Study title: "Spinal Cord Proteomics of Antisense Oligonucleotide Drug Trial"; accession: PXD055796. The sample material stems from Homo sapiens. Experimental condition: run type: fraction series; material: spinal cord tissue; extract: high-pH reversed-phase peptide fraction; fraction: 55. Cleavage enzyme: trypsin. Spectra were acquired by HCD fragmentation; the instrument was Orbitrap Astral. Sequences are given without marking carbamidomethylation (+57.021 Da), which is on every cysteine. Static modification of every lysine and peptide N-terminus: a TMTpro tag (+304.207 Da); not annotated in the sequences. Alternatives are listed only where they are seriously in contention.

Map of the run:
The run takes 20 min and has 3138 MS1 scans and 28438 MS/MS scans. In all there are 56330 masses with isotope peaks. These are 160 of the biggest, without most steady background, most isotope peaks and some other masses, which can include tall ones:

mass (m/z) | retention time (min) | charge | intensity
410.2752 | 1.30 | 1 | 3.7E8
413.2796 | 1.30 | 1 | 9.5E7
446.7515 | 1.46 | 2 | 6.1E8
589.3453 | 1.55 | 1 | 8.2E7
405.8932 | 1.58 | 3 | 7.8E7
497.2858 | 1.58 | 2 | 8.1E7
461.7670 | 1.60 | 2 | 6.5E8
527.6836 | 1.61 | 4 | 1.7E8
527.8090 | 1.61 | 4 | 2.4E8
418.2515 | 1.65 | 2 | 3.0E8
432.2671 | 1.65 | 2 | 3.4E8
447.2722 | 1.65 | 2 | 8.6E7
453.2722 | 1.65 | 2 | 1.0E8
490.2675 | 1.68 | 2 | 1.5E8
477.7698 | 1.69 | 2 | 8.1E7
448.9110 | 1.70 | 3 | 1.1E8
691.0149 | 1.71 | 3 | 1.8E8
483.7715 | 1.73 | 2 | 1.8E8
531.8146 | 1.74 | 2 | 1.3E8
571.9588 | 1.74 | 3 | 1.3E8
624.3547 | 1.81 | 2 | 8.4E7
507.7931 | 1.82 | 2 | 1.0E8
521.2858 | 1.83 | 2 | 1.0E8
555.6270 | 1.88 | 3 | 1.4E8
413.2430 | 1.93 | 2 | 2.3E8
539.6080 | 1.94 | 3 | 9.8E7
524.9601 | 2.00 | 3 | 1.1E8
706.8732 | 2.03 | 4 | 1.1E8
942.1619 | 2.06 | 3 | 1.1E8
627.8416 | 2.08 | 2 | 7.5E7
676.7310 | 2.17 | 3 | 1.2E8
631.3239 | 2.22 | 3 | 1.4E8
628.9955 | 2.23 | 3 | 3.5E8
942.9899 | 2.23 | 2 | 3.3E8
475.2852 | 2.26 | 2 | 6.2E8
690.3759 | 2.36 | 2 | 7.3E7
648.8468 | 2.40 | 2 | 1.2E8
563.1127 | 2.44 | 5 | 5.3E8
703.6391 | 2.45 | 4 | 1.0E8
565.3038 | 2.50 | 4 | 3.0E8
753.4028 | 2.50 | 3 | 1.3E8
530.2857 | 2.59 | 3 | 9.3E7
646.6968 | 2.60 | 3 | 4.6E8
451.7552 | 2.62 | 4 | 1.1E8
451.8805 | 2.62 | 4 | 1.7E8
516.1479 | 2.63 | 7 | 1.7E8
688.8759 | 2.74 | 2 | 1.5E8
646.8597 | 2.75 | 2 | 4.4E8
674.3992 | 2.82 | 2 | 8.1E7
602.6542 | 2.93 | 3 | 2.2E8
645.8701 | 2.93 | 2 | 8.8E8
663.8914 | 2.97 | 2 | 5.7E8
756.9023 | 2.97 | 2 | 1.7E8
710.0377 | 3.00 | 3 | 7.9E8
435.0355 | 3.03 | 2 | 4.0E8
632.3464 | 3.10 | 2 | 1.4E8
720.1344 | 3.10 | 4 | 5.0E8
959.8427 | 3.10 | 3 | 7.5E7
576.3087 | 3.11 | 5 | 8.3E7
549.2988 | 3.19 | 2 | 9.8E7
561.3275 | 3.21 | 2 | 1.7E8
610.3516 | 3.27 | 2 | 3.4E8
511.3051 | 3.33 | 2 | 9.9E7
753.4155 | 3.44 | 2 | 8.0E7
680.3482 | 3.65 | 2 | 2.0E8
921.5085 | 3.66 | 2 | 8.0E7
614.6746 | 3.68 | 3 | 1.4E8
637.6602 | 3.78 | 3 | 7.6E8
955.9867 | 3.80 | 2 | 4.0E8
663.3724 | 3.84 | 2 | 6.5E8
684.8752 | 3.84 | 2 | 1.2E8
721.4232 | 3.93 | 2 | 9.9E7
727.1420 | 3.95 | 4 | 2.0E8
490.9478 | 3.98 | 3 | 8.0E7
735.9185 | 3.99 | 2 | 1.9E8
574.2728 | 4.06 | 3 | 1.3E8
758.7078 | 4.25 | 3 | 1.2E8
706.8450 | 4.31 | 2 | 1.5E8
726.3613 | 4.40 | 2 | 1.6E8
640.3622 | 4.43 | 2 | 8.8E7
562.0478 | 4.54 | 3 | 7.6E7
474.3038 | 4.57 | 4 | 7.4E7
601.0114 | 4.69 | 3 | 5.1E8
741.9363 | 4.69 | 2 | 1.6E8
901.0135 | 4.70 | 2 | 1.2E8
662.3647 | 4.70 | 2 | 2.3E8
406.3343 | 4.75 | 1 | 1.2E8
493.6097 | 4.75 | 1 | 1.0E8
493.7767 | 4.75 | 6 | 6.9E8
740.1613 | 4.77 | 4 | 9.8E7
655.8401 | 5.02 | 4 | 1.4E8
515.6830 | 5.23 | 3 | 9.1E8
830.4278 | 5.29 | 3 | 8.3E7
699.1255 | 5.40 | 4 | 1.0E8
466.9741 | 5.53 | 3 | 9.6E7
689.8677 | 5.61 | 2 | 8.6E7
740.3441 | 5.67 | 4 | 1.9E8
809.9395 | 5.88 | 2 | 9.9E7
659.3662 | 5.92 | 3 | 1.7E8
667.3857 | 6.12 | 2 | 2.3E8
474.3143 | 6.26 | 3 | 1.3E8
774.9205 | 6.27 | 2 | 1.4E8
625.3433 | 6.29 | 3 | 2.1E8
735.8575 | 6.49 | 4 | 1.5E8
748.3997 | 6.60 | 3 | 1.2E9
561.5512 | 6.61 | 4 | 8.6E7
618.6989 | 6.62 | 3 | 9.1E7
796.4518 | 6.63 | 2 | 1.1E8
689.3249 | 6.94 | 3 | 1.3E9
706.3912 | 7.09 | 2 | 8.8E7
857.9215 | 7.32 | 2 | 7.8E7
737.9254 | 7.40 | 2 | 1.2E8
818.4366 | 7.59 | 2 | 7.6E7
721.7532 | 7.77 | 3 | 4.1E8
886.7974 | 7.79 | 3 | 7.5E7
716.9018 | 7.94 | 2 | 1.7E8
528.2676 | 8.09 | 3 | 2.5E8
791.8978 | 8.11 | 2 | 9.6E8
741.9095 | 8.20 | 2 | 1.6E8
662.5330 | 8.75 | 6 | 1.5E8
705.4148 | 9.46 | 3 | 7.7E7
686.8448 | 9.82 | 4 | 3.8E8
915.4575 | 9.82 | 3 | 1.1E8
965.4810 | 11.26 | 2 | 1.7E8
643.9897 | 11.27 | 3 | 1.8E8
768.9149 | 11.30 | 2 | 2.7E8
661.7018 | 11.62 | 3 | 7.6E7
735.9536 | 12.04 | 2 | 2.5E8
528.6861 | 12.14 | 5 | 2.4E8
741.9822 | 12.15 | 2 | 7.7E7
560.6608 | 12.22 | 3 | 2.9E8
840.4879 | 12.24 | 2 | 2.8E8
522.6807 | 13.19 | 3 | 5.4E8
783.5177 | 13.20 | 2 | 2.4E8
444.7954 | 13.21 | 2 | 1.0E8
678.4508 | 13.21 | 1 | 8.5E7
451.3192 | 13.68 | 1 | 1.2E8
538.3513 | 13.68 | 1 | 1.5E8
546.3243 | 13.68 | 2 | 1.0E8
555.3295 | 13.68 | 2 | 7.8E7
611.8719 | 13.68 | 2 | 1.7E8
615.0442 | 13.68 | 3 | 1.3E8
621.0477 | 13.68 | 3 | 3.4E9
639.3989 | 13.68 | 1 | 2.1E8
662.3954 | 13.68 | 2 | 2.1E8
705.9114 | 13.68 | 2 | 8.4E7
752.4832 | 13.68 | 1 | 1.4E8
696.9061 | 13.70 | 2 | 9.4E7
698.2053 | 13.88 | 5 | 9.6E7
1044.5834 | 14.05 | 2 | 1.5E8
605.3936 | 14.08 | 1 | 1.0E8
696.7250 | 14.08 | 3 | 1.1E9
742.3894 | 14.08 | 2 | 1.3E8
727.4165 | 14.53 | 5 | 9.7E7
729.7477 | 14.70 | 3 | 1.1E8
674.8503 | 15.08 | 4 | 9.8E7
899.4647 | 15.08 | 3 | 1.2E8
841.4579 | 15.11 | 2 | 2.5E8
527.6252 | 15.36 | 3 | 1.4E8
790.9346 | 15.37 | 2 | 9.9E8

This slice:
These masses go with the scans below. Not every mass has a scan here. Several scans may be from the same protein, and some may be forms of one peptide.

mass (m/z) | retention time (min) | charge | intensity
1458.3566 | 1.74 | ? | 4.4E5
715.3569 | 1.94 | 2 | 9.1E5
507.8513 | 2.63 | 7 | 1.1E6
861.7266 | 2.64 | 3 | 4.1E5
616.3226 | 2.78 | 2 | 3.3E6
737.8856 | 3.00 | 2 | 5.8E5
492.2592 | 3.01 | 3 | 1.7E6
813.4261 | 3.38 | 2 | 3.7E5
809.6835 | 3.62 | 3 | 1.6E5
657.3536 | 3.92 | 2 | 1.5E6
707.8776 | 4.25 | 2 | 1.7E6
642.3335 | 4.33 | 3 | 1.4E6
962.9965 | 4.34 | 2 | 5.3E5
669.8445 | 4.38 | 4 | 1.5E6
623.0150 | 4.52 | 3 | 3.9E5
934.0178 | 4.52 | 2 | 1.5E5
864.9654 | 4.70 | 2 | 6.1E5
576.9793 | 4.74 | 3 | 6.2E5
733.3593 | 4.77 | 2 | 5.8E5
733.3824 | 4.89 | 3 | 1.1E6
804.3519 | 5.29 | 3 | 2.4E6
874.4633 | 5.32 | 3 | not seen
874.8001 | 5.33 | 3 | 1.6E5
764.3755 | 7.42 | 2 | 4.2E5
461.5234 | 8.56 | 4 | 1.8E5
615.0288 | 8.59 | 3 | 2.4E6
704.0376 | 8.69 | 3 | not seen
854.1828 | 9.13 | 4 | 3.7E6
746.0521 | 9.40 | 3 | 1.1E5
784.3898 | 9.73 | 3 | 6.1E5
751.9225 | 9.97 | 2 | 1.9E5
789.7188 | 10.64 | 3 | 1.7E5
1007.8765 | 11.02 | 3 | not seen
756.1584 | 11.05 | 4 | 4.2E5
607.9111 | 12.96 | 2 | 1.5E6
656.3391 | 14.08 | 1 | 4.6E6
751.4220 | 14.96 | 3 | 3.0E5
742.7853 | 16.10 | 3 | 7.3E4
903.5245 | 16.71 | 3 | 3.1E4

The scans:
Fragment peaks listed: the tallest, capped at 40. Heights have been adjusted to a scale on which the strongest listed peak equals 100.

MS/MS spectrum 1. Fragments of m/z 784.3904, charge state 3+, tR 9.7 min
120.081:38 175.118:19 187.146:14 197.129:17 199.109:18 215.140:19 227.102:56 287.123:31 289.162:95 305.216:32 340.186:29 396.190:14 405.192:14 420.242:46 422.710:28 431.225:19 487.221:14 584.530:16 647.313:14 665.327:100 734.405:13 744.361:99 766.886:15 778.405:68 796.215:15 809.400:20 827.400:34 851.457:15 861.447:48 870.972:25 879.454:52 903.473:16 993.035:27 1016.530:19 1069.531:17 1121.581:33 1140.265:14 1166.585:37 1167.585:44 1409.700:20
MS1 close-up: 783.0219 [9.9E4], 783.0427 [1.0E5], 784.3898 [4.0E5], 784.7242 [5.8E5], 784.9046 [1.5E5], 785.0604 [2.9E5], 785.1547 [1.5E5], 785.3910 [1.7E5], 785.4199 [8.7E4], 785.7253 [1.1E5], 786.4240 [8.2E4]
Annotated peaks: 175.118 y1, 187.146 LT-CO internal, 197.129 LT-H2O internal, 199.109 EP-CO internal, 215.140 LT internal, 227.102 EP internal, 289.162 y2, 305.216 intact tag, 340.186 LEP internal, 420.242 b1, 487.221 y4-H2O, 647.313 y6, 665.327 b3, 744.361 y7, 778.405 b4, 827.400 y8-CH4SO, 851.457 a5, 861.447 b5-H2O, 879.454 b5, 1069.531 y10-CH4SO, 1121.581 b7, 1166.585 y11-CH4SO, 1167.585 y11-CH4SO 13C
Match: DMNLTLEPEIM[Oxidation]PAATDNR
Confidence: 0.99

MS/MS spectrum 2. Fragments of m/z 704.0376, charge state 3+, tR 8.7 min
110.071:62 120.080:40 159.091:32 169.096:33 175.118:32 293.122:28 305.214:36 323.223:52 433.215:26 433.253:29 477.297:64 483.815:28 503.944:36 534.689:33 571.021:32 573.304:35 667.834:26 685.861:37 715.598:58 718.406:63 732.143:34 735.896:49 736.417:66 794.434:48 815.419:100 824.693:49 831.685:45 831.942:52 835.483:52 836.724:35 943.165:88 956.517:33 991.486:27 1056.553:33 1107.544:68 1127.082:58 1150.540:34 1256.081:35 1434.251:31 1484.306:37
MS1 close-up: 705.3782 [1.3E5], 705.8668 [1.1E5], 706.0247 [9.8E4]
Annotated peaks: 175.118 y1, 305.214 intact tag, 477.297 b2, 718.406 b5-H2O, 736.417 b5, 815.419 y7, 835.483 b6, 1107.544 y9
Match: TAATSVPAYEPLDSLDR
Confidence: 0.90

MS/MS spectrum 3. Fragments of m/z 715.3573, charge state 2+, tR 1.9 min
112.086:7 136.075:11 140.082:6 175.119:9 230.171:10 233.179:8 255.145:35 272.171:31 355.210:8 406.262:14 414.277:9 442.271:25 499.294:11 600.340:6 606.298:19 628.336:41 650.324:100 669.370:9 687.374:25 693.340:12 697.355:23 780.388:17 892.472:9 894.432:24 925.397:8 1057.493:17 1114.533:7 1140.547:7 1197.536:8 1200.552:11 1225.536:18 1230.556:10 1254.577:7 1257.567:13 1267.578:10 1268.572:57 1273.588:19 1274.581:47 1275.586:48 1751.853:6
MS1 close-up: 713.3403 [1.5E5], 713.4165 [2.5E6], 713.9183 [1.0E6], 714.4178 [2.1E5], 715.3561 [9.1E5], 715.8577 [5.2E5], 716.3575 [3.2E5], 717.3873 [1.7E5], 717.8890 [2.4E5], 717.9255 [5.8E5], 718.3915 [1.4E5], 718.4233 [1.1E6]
Annotated peaks: 112.086 Imm-R-NH3, 136.075 Imm-Y, 175.119 y1, 255.145 y2-NH3, 272.171 y2, 355.210 y3-H2O, 406.262 b1, 650.324 y6, 780.388 b4, 894.432 b6, 1057.493 b7
Match: TVCN[Deamidated]GGYTPR
Confidence: 0.99

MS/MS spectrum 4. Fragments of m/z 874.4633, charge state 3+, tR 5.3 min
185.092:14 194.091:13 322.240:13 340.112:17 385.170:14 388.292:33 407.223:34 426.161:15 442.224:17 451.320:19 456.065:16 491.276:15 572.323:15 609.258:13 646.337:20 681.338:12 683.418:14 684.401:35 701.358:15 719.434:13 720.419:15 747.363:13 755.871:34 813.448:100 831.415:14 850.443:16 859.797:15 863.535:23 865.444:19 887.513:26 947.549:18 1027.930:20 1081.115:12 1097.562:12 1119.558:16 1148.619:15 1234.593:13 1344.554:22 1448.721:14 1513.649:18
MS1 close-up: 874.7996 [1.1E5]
Annotated peaks: no assignments
Match: unassigned

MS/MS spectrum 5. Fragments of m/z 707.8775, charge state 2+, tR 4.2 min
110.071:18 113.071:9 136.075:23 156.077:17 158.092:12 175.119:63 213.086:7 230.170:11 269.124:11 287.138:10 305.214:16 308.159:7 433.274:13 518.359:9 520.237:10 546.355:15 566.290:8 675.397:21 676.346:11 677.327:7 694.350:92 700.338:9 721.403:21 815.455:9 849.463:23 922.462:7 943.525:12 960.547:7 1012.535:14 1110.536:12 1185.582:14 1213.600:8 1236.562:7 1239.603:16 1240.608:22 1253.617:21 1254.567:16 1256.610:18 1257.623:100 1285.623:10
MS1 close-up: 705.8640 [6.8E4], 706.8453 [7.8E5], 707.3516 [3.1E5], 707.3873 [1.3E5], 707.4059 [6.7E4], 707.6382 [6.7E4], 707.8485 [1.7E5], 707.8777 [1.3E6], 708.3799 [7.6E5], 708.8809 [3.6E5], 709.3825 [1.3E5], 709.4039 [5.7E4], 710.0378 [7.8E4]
Annotated peaks: 136.075 Imm-Y, 158.092 y1-NH3, 175.119 y1, 287.138 y2-NH3, 305.214 intact tag, 520.237 LDQY internal, 566.290 y4, 676.346 y5-H2O, 677.327 y5-NH3, 694.350 y5, 721.403 b4, 849.463 b5, 922.462 y7, 1012.535 b6
Match: TSLDQYVER
Confidence: 0.99

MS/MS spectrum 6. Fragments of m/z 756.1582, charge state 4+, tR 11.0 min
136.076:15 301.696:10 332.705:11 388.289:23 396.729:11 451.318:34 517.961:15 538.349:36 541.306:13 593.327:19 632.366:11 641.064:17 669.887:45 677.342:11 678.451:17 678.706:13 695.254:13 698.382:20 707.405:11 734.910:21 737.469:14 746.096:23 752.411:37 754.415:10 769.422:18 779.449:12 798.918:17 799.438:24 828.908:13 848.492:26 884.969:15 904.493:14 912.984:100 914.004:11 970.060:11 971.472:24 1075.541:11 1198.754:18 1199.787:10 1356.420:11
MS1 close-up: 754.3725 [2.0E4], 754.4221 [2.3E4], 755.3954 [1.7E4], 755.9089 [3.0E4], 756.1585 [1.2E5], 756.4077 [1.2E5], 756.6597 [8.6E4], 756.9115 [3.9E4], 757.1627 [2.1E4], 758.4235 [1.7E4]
Annotated peaks: 451.318 y1, 538.349 y2, 669.887 b6++, 698.382 y3, 769.422 y4, 912.984 b10++, 971.472 y6
Match: EEEITKEEIDILSDACSK
Confidence: 0.90

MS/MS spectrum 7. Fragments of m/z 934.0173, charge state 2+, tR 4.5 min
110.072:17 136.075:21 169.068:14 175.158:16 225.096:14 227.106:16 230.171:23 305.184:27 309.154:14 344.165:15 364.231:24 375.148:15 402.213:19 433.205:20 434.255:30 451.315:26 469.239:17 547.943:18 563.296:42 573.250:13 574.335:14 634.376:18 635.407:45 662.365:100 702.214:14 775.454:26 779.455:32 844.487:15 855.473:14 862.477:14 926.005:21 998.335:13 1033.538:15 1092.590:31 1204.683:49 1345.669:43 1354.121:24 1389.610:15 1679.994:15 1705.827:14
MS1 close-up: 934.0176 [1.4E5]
Annotated peaks: 434.255 b1, 451.315 y1, 563.296 b2, 634.376 a3, 635.407 y3, 662.365 b3, 775.454 b4, 779.455 y5, 844.487 b5-H2O, 862.477 b5, 1092.590 y8
Match: EEVLSPEGSPSK
Confidence: 0.99

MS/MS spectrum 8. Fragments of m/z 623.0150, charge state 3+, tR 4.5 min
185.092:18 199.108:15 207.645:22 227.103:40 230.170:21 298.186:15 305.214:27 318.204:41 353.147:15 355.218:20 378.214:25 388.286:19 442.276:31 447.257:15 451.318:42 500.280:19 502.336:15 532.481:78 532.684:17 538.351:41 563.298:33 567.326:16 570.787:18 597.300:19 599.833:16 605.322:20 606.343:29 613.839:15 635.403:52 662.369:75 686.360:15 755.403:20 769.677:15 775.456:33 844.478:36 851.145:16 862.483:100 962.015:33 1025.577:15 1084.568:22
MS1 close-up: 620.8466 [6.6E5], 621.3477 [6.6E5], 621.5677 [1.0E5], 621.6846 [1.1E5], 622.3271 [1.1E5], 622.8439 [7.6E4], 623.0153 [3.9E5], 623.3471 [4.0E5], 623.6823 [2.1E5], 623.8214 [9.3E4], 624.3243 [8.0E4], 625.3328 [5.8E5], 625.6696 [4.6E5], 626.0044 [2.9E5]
The same neutral mass as scan 7, in a different charge state and at about the same time. Shared peaks include that scan's b2, b3, b4, b5, y1 and y3.
Annotated peaks: 305.214 intact tag, 318.204 y3++, 451.318 y1, 538.351 y2, 563.298 b2, 635.403 y3, 662.369 b3, 775.456 b4, 844.478 b5-H2O, 862.483 b5
Match: EEVLSPEGSPSK
Confidence: 0.99

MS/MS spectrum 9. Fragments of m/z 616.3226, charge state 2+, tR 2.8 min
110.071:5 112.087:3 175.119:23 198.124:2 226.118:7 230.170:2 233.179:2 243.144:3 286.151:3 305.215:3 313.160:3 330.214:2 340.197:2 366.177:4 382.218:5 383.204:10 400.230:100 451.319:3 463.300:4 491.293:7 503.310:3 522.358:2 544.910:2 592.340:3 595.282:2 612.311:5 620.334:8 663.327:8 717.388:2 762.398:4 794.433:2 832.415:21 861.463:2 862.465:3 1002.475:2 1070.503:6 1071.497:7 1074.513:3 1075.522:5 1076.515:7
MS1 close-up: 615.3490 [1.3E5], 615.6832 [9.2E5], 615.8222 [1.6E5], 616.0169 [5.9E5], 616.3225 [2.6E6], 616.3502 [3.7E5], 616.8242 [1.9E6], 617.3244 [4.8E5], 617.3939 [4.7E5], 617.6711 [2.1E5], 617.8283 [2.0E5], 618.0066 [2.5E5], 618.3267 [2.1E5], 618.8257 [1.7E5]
Annotated peaks: 112.087 Imm-R-NH3, 175.119 y1, 198.124 PQ-CO internal, 226.118 PQ internal, 286.151 y2-NH3, 305.215 intact tag, 382.218 y3-H2O, 383.204 y3-NH3, 400.230 y3, 463.300 a1, 491.293 b1, 592.340 a2, 595.282 y5-NH3, 612.311 y5, 620.334 b2, 717.388 b3, 832.415 b4
Match: WEPDPQR
Confidence: 0.95

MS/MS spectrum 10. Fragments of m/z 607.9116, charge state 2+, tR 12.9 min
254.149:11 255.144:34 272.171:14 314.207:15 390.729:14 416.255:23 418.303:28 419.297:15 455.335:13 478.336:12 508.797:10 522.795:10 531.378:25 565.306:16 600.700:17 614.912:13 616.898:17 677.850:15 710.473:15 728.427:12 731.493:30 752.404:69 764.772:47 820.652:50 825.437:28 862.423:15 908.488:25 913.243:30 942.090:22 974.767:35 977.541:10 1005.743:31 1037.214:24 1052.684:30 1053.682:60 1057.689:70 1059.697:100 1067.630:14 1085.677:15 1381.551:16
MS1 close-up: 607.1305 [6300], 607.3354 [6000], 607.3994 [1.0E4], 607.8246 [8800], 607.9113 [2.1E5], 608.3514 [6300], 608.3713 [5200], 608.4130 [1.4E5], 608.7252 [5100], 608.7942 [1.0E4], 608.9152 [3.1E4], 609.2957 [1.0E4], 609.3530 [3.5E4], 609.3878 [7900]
Annotated peaks: 255.144 y2-NH3, 272.171 y2, 418.303 b1, 531.378 b2, 731.493 b4
Match: LLLSVLPR
Confidence: 0.90

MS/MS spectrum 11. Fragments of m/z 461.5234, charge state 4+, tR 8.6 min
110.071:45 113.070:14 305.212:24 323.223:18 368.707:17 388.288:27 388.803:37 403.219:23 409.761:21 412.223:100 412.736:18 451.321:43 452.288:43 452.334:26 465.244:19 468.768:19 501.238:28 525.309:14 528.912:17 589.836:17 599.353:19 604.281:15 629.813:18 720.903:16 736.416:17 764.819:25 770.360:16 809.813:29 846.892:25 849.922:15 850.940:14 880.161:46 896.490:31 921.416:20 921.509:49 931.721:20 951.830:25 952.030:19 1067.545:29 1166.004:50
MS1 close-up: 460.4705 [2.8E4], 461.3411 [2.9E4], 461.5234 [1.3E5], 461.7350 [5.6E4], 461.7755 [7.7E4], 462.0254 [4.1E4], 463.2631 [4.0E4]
Annotated peaks: 110.071 Imm-H, 368.707 b3++, 403.219 b4-H2O++, 412.223 b4++, 451.321 y1, 452.288 b1, 468.768 b5++, 525.309 b6++, 599.353 b2, 736.416 b3
Match: FFHSLLGTNAK
Confidence: 0.99

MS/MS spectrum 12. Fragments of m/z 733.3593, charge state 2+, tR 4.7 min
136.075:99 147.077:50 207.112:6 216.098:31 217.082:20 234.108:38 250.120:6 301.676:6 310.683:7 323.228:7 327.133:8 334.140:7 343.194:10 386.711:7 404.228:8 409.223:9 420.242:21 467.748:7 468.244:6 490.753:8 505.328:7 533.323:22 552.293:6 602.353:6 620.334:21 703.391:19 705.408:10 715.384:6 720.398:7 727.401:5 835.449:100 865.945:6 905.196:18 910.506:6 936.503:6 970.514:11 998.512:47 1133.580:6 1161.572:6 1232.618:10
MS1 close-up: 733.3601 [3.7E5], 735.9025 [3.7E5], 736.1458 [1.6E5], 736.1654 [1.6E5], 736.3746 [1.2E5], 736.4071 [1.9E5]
Annotated peaks: 136.075 Imm-Y, 147.077 y1, 216.098 y2-H2O, 217.082 y2-NH3, 234.108 y2, 327.133 YY internal, 420.242 b1, 505.328 a2, 533.323 b2, 602.353 b3-H2O, 703.391 b4-H2O, 835.449 b5, 970.514 a6, 998.512 b6, 1133.580 a7, 1161.572 b7, 1232.618 b8
Match: DISTNYYASQ
Confidence: 0.99

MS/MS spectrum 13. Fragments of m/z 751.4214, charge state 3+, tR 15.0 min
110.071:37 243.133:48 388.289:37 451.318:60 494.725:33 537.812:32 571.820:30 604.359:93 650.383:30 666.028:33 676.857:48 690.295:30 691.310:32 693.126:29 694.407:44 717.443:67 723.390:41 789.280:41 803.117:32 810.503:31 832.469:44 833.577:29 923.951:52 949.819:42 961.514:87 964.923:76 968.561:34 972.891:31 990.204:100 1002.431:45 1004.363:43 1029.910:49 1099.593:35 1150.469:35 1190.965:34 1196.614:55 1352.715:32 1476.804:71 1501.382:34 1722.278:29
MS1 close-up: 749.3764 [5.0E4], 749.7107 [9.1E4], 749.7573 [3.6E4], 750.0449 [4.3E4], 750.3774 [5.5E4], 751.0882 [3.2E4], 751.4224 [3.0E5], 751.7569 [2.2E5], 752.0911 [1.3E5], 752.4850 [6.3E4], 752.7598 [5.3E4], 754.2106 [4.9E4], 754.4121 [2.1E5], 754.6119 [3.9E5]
Annotated peaks: 451.318 y1, 604.359 b3, 694.407 y3, 717.443 b4, 832.469 b5, 961.514 b6
Match: DALIDELELELDQK
Confidence: 0.90

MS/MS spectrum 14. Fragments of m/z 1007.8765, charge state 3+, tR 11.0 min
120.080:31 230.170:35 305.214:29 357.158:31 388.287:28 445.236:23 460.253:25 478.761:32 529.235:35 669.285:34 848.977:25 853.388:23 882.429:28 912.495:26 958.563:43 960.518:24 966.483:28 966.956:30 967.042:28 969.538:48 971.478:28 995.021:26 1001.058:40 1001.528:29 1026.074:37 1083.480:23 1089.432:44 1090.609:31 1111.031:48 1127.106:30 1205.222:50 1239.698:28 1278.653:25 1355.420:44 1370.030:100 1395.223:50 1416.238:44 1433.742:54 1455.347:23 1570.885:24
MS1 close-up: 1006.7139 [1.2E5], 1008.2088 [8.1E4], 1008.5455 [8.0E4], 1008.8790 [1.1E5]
Annotated peaks: 305.214 intact tag, 960.518 b11-H2O++, 969.538 b11++, 971.478 y6, 1026.074 b12++, 1127.106 b14++
Match: EEEITKEEIDILSDACSK
Confidence: 0.60

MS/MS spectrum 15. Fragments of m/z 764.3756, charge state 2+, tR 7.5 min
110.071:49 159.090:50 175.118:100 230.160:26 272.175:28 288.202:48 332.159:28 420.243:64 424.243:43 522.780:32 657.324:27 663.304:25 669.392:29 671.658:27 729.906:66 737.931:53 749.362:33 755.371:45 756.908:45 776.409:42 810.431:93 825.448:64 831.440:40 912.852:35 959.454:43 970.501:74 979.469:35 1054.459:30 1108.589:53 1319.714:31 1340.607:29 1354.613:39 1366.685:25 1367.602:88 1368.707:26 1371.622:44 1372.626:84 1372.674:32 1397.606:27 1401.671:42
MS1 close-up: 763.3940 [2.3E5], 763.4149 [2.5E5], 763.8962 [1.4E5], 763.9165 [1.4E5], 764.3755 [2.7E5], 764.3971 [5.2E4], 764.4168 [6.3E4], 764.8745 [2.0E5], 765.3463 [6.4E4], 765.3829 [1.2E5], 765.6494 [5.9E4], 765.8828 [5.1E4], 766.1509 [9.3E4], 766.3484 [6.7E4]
Annotated peaks: 159.090 Imm-W, 175.118 y1, 288.202 y2, 420.243 b1, 749.362 b4, 755.371 p-H2O++, 979.469 y8, 1054.459 b7
Match: DEAEMSSWLR
Confidence: 0.99

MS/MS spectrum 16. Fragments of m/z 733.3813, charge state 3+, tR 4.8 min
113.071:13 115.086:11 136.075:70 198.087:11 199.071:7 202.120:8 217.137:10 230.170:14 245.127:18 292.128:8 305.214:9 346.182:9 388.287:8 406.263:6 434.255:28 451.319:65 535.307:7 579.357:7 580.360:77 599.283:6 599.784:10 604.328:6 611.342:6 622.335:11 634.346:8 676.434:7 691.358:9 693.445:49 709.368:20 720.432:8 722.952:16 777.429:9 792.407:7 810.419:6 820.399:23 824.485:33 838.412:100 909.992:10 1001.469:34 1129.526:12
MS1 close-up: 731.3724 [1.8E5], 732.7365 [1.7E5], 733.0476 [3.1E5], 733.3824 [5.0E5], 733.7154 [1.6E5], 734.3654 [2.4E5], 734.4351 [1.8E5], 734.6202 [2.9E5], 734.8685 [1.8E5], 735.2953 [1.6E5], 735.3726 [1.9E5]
Annotated peaks: 136.075 Imm-Y, 305.214 intact tag, 406.263 a1, 434.255 b1, 451.319 y1, 535.307 b2, 580.360 y2, 604.328 b3-H2O, 622.335 b3, 691.358 b4-H2O, 693.445 y3, 709.368 b4, 810.419 a5, 820.399 b5-H2O, 824.485 y4, 838.412 b5, 1001.469 b6
Match: ETSSEYQ[Deamidated]SRMLEK picked at isotope +1
Confidence: 0.80
Alternative assignments: ETSSEYQSRMLEK picked at isotope +2 (0.10)
Either deamidation, or the instrument picked a heavier isotope.

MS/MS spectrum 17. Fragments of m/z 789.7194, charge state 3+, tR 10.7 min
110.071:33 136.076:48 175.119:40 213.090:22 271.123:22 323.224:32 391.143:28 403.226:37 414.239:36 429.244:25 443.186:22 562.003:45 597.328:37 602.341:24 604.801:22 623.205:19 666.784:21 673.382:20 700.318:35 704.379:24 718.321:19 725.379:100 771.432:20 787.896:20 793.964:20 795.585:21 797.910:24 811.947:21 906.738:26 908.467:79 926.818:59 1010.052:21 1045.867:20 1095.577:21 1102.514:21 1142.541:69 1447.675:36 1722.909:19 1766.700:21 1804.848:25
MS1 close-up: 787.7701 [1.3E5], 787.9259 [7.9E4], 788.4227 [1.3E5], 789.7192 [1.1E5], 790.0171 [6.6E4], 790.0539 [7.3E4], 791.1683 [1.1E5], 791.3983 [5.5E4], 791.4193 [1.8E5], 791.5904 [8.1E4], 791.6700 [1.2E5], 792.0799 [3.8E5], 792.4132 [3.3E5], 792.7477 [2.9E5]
Annotated peaks: 136.076 Imm-Y, 175.119 y1, 403.226 y3, 597.328 b2, 725.379 b3, 1142.541 y9
Match: EYQLNDSAAYYLNDLDR
Confidence: 0.90

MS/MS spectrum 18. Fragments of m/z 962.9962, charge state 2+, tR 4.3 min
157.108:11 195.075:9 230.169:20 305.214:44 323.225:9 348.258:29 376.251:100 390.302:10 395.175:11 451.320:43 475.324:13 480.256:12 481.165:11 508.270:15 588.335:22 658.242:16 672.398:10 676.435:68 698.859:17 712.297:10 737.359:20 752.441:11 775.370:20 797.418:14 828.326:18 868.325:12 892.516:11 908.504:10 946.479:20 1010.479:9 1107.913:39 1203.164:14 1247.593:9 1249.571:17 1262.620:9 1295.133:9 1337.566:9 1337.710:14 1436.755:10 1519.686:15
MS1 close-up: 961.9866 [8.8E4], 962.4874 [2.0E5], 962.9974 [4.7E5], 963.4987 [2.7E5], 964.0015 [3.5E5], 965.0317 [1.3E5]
Annotated peaks: 305.214 intact tag, 348.258 a1, 376.251 b1, 451.320 y1, 588.335 b3, 676.435 y3, 775.370 y11++, 892.516 y5, 1249.571 b9, 1262.620 y8-H2O
Match: APDGSWDSEPQK
Confidence: 0.90

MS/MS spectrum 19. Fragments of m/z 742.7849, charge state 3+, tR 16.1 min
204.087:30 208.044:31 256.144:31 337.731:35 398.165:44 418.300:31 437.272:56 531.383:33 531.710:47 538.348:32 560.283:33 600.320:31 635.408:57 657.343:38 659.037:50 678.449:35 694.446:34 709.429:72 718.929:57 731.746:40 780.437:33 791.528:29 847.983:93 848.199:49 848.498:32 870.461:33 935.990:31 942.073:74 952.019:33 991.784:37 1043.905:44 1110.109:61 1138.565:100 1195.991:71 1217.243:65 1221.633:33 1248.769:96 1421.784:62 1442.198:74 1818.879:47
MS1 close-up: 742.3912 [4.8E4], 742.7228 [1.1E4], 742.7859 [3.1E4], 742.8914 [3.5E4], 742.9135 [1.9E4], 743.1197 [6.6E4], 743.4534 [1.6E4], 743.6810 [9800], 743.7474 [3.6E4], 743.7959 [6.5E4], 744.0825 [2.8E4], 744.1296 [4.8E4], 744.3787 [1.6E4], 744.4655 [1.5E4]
Annotated peaks: 418.300 b1, 531.383 b2, 538.348 y2, 635.408 y3, 678.449 b3, 791.528 b4, 848.498 y12++
Match: LIFLFNEPSLIPSK
Confidence: 0.90

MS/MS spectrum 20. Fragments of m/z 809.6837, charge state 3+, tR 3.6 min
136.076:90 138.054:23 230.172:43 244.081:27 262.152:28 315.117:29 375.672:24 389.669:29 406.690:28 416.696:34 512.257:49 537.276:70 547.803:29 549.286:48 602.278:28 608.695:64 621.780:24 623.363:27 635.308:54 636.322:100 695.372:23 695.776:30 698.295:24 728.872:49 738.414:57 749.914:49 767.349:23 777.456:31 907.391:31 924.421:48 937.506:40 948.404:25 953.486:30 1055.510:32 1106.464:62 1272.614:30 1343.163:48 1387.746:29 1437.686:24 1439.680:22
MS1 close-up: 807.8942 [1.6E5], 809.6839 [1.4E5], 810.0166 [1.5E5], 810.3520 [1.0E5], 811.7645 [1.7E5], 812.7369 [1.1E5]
Annotated peaks: 136.076 Imm-Y, 262.152 y2, 549.286 b2, 636.322 b3, 695.776 y13++, 698.295 y6, 907.391 b5-NH3, 924.421 b5, 948.404 y9-CH4SO
Match: EDSCQLGYSAGPCMGM[Oxidation]TSR
Confidence: 0.50
Alternative assignments: EDSCQLGYSAGPCM[Oxidation]GMTSR (0.40)
The doubt is over which residue is modified.

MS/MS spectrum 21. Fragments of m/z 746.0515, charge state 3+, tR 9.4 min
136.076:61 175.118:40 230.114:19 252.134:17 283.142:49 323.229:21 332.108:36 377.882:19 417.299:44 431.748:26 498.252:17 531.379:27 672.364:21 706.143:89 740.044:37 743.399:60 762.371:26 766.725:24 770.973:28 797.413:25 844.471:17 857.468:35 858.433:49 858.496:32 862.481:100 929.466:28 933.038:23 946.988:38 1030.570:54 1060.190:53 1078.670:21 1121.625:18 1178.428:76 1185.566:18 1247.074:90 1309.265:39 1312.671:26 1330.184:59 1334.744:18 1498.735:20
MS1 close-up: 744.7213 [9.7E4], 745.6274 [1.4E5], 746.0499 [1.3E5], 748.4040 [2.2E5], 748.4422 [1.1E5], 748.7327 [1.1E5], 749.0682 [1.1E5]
Annotated peaks: 136.076 Imm-Y, 175.118 y1, 332.108 SED internal, 498.252 PTEGI internal, 531.379 b2, 672.364 y6, 740.044 p-H2O+++, 743.399 y7, 844.471 b5-H2O, 858.433 y8, 862.481 b5, 929.466 y9, 1030.570 b7
Match: LLSEDPANYADAPTEGIR
Confidence: 0.90

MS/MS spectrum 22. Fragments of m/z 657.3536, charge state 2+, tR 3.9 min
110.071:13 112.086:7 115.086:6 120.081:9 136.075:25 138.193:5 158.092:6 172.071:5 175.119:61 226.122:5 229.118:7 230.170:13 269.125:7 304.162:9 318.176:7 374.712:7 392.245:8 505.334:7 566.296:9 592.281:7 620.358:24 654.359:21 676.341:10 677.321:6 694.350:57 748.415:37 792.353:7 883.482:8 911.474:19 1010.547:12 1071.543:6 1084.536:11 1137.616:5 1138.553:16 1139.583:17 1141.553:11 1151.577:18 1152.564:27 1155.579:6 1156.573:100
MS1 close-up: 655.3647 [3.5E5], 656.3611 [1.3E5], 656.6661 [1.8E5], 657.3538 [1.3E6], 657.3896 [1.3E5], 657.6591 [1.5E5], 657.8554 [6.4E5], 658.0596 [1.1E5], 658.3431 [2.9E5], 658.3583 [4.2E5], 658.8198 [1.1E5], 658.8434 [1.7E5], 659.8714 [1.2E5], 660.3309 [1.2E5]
Against scan 5, the neutral mass is about 101.05 Da lighter. Recurring here: scan 5's y1, y4 and y5. Moved by the same mass: scan 5's b4 to 620.358 (b3 here), b5 to 748.415 (b4 here), b6 to 911.474 (b5 here).
Annotated peaks: 112.086 Imm-R-NH3, 136.075 Imm-Y, 158.092 y1-NH3, 175.119 y1, 229.118 LD internal, 304.162 y2, 392.245 b1, 505.334 b2, 566.296 y4, 620.358 b3, 676.341 y5-H2O, 677.321 y5-NH3, 694.350 y5, 748.415 b4, 792.353 y6-NH3, 883.482 a5, 911.474 b5, 1010.547 b6, 1139.583 b7
Match: SLDQYVER
Confidence: 0.99

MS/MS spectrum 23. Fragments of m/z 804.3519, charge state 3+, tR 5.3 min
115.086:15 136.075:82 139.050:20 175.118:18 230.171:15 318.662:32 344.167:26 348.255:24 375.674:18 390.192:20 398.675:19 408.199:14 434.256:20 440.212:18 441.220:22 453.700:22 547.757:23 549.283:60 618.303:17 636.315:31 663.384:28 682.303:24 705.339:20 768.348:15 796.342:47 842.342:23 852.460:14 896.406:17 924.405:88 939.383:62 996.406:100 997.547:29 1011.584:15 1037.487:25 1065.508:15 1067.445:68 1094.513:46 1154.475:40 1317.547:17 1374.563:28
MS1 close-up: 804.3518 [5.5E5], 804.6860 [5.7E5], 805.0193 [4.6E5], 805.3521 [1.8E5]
Annotated peaks: 136.075 Imm-Y, 175.118 y1, 434.256 b1, 549.283 b2, 618.303 b3-H2O, 636.315 b3, 682.303 y6, 768.348 a4, 796.342 b4, 842.342 y7, 896.406 a5, 924.405 b5, 939.383 y8, 996.406 y9, 1037.487 b6, 1067.445 y10, 1094.513 b7, 1154.475 y11, 1317.547 y12, 1374.563 y13
Match: EDSCQLGYSAGPCMGMTSR
Confidence: 0.99

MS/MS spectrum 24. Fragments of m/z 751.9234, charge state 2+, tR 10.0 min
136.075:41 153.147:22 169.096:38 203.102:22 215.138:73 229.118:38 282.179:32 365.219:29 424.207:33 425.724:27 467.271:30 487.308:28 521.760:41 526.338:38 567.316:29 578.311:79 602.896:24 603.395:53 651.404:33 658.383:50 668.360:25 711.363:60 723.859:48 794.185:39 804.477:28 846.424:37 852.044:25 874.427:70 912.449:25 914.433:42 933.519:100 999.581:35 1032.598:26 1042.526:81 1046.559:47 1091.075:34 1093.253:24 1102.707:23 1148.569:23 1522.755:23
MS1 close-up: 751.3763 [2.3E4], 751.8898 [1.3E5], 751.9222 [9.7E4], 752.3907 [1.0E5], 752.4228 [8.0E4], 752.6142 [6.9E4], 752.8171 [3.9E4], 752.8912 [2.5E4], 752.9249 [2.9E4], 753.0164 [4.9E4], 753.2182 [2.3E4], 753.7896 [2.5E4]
Annotated peaks: 215.138 y2, 578.311 b3, 804.477 b5, 933.519 b6
Match: TGDLLEVQQPV
Confidence: 0.99

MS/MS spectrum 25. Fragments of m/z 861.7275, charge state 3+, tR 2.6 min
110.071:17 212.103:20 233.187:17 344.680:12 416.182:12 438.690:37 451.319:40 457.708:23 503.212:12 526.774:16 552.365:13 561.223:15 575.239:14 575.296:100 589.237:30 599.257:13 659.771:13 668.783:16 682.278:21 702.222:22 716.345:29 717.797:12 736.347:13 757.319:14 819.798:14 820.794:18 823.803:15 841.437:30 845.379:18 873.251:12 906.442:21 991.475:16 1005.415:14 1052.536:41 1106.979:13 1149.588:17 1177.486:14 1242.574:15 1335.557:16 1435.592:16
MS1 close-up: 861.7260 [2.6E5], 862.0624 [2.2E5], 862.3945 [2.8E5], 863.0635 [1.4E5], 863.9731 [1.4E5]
Annotated peaks: 110.071 Imm-H, 212.103 PN internal, 438.690 b4++, 451.319 y1, 503.212 b5++, 526.774 y6++, 552.365 y2, 575.296 y7++, 589.237 b7++, 682.278 b8++, 716.345 b3, 717.797 b9++, 757.319 b10-H2O++, 841.437 y4, 1005.415 b5, 1052.536 y6, 1149.588 y7
Match: NCHCEN[Deamidated]GWAPPNCETK
Confidence: 0.95

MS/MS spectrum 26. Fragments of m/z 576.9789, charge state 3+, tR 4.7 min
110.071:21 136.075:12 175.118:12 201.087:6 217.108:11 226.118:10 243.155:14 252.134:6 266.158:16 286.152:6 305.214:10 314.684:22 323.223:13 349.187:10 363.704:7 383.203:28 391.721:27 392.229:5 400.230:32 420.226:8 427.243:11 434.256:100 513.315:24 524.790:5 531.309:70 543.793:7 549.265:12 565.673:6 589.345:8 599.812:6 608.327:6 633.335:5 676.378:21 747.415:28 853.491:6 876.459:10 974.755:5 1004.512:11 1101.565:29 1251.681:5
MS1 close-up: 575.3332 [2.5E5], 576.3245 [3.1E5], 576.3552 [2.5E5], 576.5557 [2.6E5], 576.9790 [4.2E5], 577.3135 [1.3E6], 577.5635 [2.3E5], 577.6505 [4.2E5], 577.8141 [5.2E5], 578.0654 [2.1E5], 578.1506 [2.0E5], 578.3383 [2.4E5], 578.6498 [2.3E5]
Annotated peaks: 136.075 Imm-Y, 175.118 y1, 201.087 AE internal, 226.118 PQ internal, 252.134 PPG internal, 286.152 y2-NH3, 305.214 intact tag, 349.187 PPPG internal, 383.203 y3-NH3, 400.230 y3, 420.226 PPPGA internal, 434.256 b1, 513.315 y4, 531.309 b2, 549.265 PPPGAE internal, 599.812 y11++, 676.378 y5, 747.415 y6, 876.459 y7, 1004.512 y9, 1101.565 y10
Match: EPPPGAEAYIPQR
Confidence: 0.99

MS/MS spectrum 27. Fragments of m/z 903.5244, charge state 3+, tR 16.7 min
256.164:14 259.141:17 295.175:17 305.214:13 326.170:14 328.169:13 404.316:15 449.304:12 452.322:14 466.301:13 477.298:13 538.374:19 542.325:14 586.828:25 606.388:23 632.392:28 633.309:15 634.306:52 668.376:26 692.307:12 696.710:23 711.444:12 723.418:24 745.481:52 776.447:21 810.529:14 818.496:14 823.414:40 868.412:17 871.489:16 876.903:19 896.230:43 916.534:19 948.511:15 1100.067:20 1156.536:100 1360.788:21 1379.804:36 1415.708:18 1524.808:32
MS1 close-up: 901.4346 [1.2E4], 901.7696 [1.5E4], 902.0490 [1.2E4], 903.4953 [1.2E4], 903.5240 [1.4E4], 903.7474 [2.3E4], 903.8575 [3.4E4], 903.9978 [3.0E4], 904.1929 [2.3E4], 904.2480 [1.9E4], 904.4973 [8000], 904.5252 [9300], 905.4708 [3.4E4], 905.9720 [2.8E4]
Annotated peaks: 305.214 intact tag, 449.304 a2, 477.298 b2, 632.392 y12++, 711.444 y7, 776.447 b5, 810.529 y8, 1360.788 y14-NH3
Match: ATPTTRLWVGGLGPWVPLAALAR picked at isotope +1
Confidence: 0.60

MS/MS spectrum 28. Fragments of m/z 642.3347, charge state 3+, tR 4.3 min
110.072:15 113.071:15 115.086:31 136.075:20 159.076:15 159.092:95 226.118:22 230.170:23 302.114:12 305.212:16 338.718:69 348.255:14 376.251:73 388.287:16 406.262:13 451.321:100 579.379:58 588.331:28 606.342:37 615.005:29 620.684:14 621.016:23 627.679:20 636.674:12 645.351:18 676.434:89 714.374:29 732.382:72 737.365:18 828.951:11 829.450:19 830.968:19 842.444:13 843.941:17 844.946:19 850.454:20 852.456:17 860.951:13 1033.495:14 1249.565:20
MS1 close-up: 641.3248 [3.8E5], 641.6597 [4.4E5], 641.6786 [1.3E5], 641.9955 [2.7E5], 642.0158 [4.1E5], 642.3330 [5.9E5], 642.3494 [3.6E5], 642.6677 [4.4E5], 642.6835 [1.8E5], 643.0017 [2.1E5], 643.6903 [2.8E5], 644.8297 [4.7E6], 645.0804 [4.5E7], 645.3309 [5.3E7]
Same neutral mass as scan 18, in a different charge state and at about the same time. Shared peaks include that scan's b1, b3, b9, y1 and y3.
Annotated peaks: 159.092 Imm-W, 226.118 PQ internal, 302.114 WD internal, 305.212 intact tag, 338.718 y3++, 348.255 a1, 376.251 b1, 451.321 y1, 579.379 y2, 588.331 b3, 645.351 b4, 676.434 y3, 714.374 b5-H2O, 732.382 b5, 1033.495 b7, 1249.565 b9
Match: APDGSWDSEPQK
Confidence: 0.99

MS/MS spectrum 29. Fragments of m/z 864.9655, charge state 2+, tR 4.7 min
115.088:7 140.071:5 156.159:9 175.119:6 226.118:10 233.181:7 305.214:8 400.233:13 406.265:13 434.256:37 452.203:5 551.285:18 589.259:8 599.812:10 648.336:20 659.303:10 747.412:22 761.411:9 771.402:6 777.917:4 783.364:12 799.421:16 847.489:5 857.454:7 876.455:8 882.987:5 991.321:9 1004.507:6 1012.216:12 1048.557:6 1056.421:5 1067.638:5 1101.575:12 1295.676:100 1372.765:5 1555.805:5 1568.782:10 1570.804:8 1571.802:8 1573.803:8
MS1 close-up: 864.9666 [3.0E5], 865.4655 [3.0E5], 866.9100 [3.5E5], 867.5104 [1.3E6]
The same neutral mass as scan 26, in a different charge state and at about the same time. Recurring here: that scan's b1, y1, y3, y6, y7, y9, y10 and y11++.
Annotated peaks: 175.119 y1, 226.118 PQ internal, 305.214 intact tag, 400.233 y3, 406.265 a1, 434.256 b1, 551.285 y10++, 589.259 PGAEAY internal, 599.812 y11++, 648.336 y12++, 747.412 y6, 876.455 y7, 1004.507 y9, 1101.575 y10, 1295.676 y12
Match: EPPPGAEAYIPQR
Confidence: 0.99

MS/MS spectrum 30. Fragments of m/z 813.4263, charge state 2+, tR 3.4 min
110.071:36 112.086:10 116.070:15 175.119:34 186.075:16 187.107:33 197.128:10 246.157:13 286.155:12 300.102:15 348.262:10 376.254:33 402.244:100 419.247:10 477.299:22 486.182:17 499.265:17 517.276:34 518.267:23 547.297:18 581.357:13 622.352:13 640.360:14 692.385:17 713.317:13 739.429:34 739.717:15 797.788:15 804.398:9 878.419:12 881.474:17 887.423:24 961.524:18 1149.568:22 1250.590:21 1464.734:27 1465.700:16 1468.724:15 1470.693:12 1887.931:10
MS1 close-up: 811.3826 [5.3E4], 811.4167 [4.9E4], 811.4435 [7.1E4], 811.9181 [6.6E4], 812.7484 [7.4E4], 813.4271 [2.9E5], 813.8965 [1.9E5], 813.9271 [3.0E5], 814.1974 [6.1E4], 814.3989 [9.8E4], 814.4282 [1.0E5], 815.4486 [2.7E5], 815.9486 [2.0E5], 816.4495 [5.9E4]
Annotated peaks: 112.086 Imm-R-NH3, 175.119 y1, 197.128 VP internal, 286.155 y2-NH3, 348.262 a1, 376.254 b1, 402.244 y3, 477.299 b2, 486.182 PSADD internal, 499.265 y4-H2O, 517.276 y4, 622.352 b3-H2O, 640.360 b3, 739.429 b4, 887.423 y8, 1149.568 y10, 1250.590 y11
Match: ATYVPSADDVQR
Confidence: 0.99

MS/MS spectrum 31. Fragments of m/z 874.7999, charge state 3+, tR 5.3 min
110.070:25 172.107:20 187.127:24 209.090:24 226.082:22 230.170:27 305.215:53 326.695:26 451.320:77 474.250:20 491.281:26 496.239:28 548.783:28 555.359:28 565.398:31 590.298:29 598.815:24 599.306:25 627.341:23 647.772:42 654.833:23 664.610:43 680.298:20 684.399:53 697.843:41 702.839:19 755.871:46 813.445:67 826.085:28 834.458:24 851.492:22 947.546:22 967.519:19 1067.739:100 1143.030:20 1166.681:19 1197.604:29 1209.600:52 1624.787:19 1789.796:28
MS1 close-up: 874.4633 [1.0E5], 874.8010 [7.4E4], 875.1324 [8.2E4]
Annotated peaks: 110.070 Imm-H, 305.215 intact tag, 451.320 y1, 548.783 b7++, 555.359 b2, 590.298 b8-H2O++, 599.306 b8++, 654.833 b9-NH3++, 684.399 b3, 755.871 b11++, 813.445 b4, 834.458 y4-NH3, 851.492 y4, 947.546 y5-NH3, 967.519 b6, 1197.604 b8
Match: HLEEPGETQNAFLN[Deamidated]ERK picked at isotope +1
Confidence: 0.90

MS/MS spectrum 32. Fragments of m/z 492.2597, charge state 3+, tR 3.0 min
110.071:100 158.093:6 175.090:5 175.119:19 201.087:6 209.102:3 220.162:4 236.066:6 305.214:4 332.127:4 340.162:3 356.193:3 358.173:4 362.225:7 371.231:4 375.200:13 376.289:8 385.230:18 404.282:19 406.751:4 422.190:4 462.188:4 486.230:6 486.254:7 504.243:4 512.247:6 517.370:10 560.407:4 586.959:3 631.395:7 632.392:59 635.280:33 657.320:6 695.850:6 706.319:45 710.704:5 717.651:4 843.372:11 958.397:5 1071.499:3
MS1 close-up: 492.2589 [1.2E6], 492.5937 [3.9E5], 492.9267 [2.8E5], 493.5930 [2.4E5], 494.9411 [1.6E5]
Annotated peaks: 110.071 Imm-H, 158.093 y1-NH3, 175.119 y1, 201.087 EA internal, 209.102 HA internal, 305.214 intact tag, 332.127 AME internal, 358.173 y3-NH3, 375.200 y3, 376.289 a1, 385.230 b4++, 404.282 b1, 422.190 y7++, 486.230 y4-H2O, 486.254 p-H2O+++, 504.243 y4, 517.370 b2, 632.392 b3, 635.280 y5, 706.319 y6, 843.372 y7, 958.397 y8, 1071.499 y9
Match: VLDHAMEAER
Confidence: 0.99

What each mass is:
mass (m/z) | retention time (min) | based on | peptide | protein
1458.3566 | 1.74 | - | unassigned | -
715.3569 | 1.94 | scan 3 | TVCN[Deamidated]GGYTPR | SORBS3
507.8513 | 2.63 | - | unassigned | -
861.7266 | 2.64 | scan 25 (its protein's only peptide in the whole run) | NCHCEN[Deamidated]GWAPPNCETK | ADAM9 (rests on one peptide)
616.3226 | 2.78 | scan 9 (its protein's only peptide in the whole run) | WEPDPQR | APLP1 (rests on one peptide)
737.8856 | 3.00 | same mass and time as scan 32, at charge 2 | VLDHAMEAER | SPTBN2
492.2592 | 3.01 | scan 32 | VLDHAMEAER | SPTBN2
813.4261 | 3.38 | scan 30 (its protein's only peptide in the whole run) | ATYVPSADDVQR | ADGRB2 (rests on one peptide)
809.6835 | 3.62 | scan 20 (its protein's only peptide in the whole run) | EDSCQLGYSAGPCMGM[Oxidation]TSR (site uncertain) | AMBP (rests on one peptide)
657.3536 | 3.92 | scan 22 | SLDQYVER | HSP90B1
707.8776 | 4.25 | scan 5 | TSLDQYVER | HSP90B1
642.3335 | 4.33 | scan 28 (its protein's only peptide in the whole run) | APDGSWDSEPQK | ARHGEF10 (rests on one peptide)
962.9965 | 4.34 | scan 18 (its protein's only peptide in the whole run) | APDGSWDSEPQK | ARHGEF10 (rests on one peptide)
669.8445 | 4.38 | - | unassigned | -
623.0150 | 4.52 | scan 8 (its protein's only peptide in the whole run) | EEVLSPEGSPSK | ADD3 (rests on one peptide)
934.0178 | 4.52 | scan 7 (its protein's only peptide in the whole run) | EEVLSPEGSPSK | ADD3 (rests on one peptide)
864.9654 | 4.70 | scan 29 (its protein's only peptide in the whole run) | EPPPGAEAYIPQR | ATP11A (rests on one peptide)
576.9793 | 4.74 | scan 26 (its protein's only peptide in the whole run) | EPPPGAEAYIPQR | ATP11A (rests on one peptide)
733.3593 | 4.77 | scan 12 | DISTNYYASQ | HSP90B1
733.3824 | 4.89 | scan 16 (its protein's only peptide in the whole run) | ETSSEYQ[Deamidated]SRMLEK picked at isotope +1 (uncertain) | HNMT (rests on one peptide)
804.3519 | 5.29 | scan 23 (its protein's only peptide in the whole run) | EDSCQLGYSAGPCMGMTSR | AMBP (rests on one peptide)
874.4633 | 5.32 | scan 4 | unassigned | -
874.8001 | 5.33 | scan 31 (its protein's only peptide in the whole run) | HLEEPGETQNAFLN[Deamidated]ERK picked at isotope +1 | CHGB (rests on one peptide)
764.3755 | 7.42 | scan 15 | DEAEMSSWLR | SPTBN2
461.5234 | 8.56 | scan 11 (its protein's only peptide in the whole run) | FFHSLLGTNAK | HNMT (rests on one peptide)
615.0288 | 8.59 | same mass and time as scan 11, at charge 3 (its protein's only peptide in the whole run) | FFHSLLGTNAK | HNMT (rests on one peptide)
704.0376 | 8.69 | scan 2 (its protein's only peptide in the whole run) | TAATSVPAYEPLDSLDR | RBM15 (rests on one peptide)
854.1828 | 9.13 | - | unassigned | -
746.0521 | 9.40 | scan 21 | LLSEDPANYADAPTEGIR | OPLAH
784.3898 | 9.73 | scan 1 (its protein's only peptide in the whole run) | DMNLTLEPEIM[Oxidation]PAATDNR | ACY1 (rests on one peptide)
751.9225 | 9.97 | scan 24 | TGDLLEVQQPV | OPLAH
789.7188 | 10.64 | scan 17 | EYQLNDSAAYYLNDLDR | GNAI1 (or a close relative)
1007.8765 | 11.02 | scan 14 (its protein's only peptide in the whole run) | EEEITKEEIDILSDACSK (uncertain) | LETM1, if the peptide is right (rests on one peptide)
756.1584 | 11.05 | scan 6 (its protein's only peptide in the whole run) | EEEITKEEIDILSDACSK | LETM1 (rests on one peptide)
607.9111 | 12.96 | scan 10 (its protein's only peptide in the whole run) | LLLSVLPR | ADCY5 (rests on one peptide)
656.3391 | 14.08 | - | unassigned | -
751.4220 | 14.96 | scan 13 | DALIDELELELDQK | PRKG1
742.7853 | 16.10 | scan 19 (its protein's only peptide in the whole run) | LIFLFNEPSLIPSK | WDFY4 (rests on one peptide)
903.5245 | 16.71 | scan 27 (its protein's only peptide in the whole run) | ATPTTRLWVGGLGPWVPLAALAR picked at isotope +1 (uncertain) | RBM15, if the peptide is right (rests on one peptide)

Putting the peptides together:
- Scans 5, 12 and 22: 3 peptides of Endoplasmin (HSP90B1, P14625). These scans cover residues 522-530 and 672-681 of its 803 residues.
- Scans 11 and 16: 2 peptides of Histamine N-methyltransferase (HNMT, P50135). These scans cover residues 118-130 and 157-167 of its 292 residues.
- Scans 15 and 32: 2 peptides of Spectrin beta chain, non-erythrocytic 2 (SPTBN2, O15020). These scans cover residues 296-305 and 2312-2321 of its 2390 residues.
- Scans 21 and 24: 2 peptides of 5-oxoprolinase (OPLAH, O14841). These scans cover residues 35-52 and 157-167 of its 1288 residues.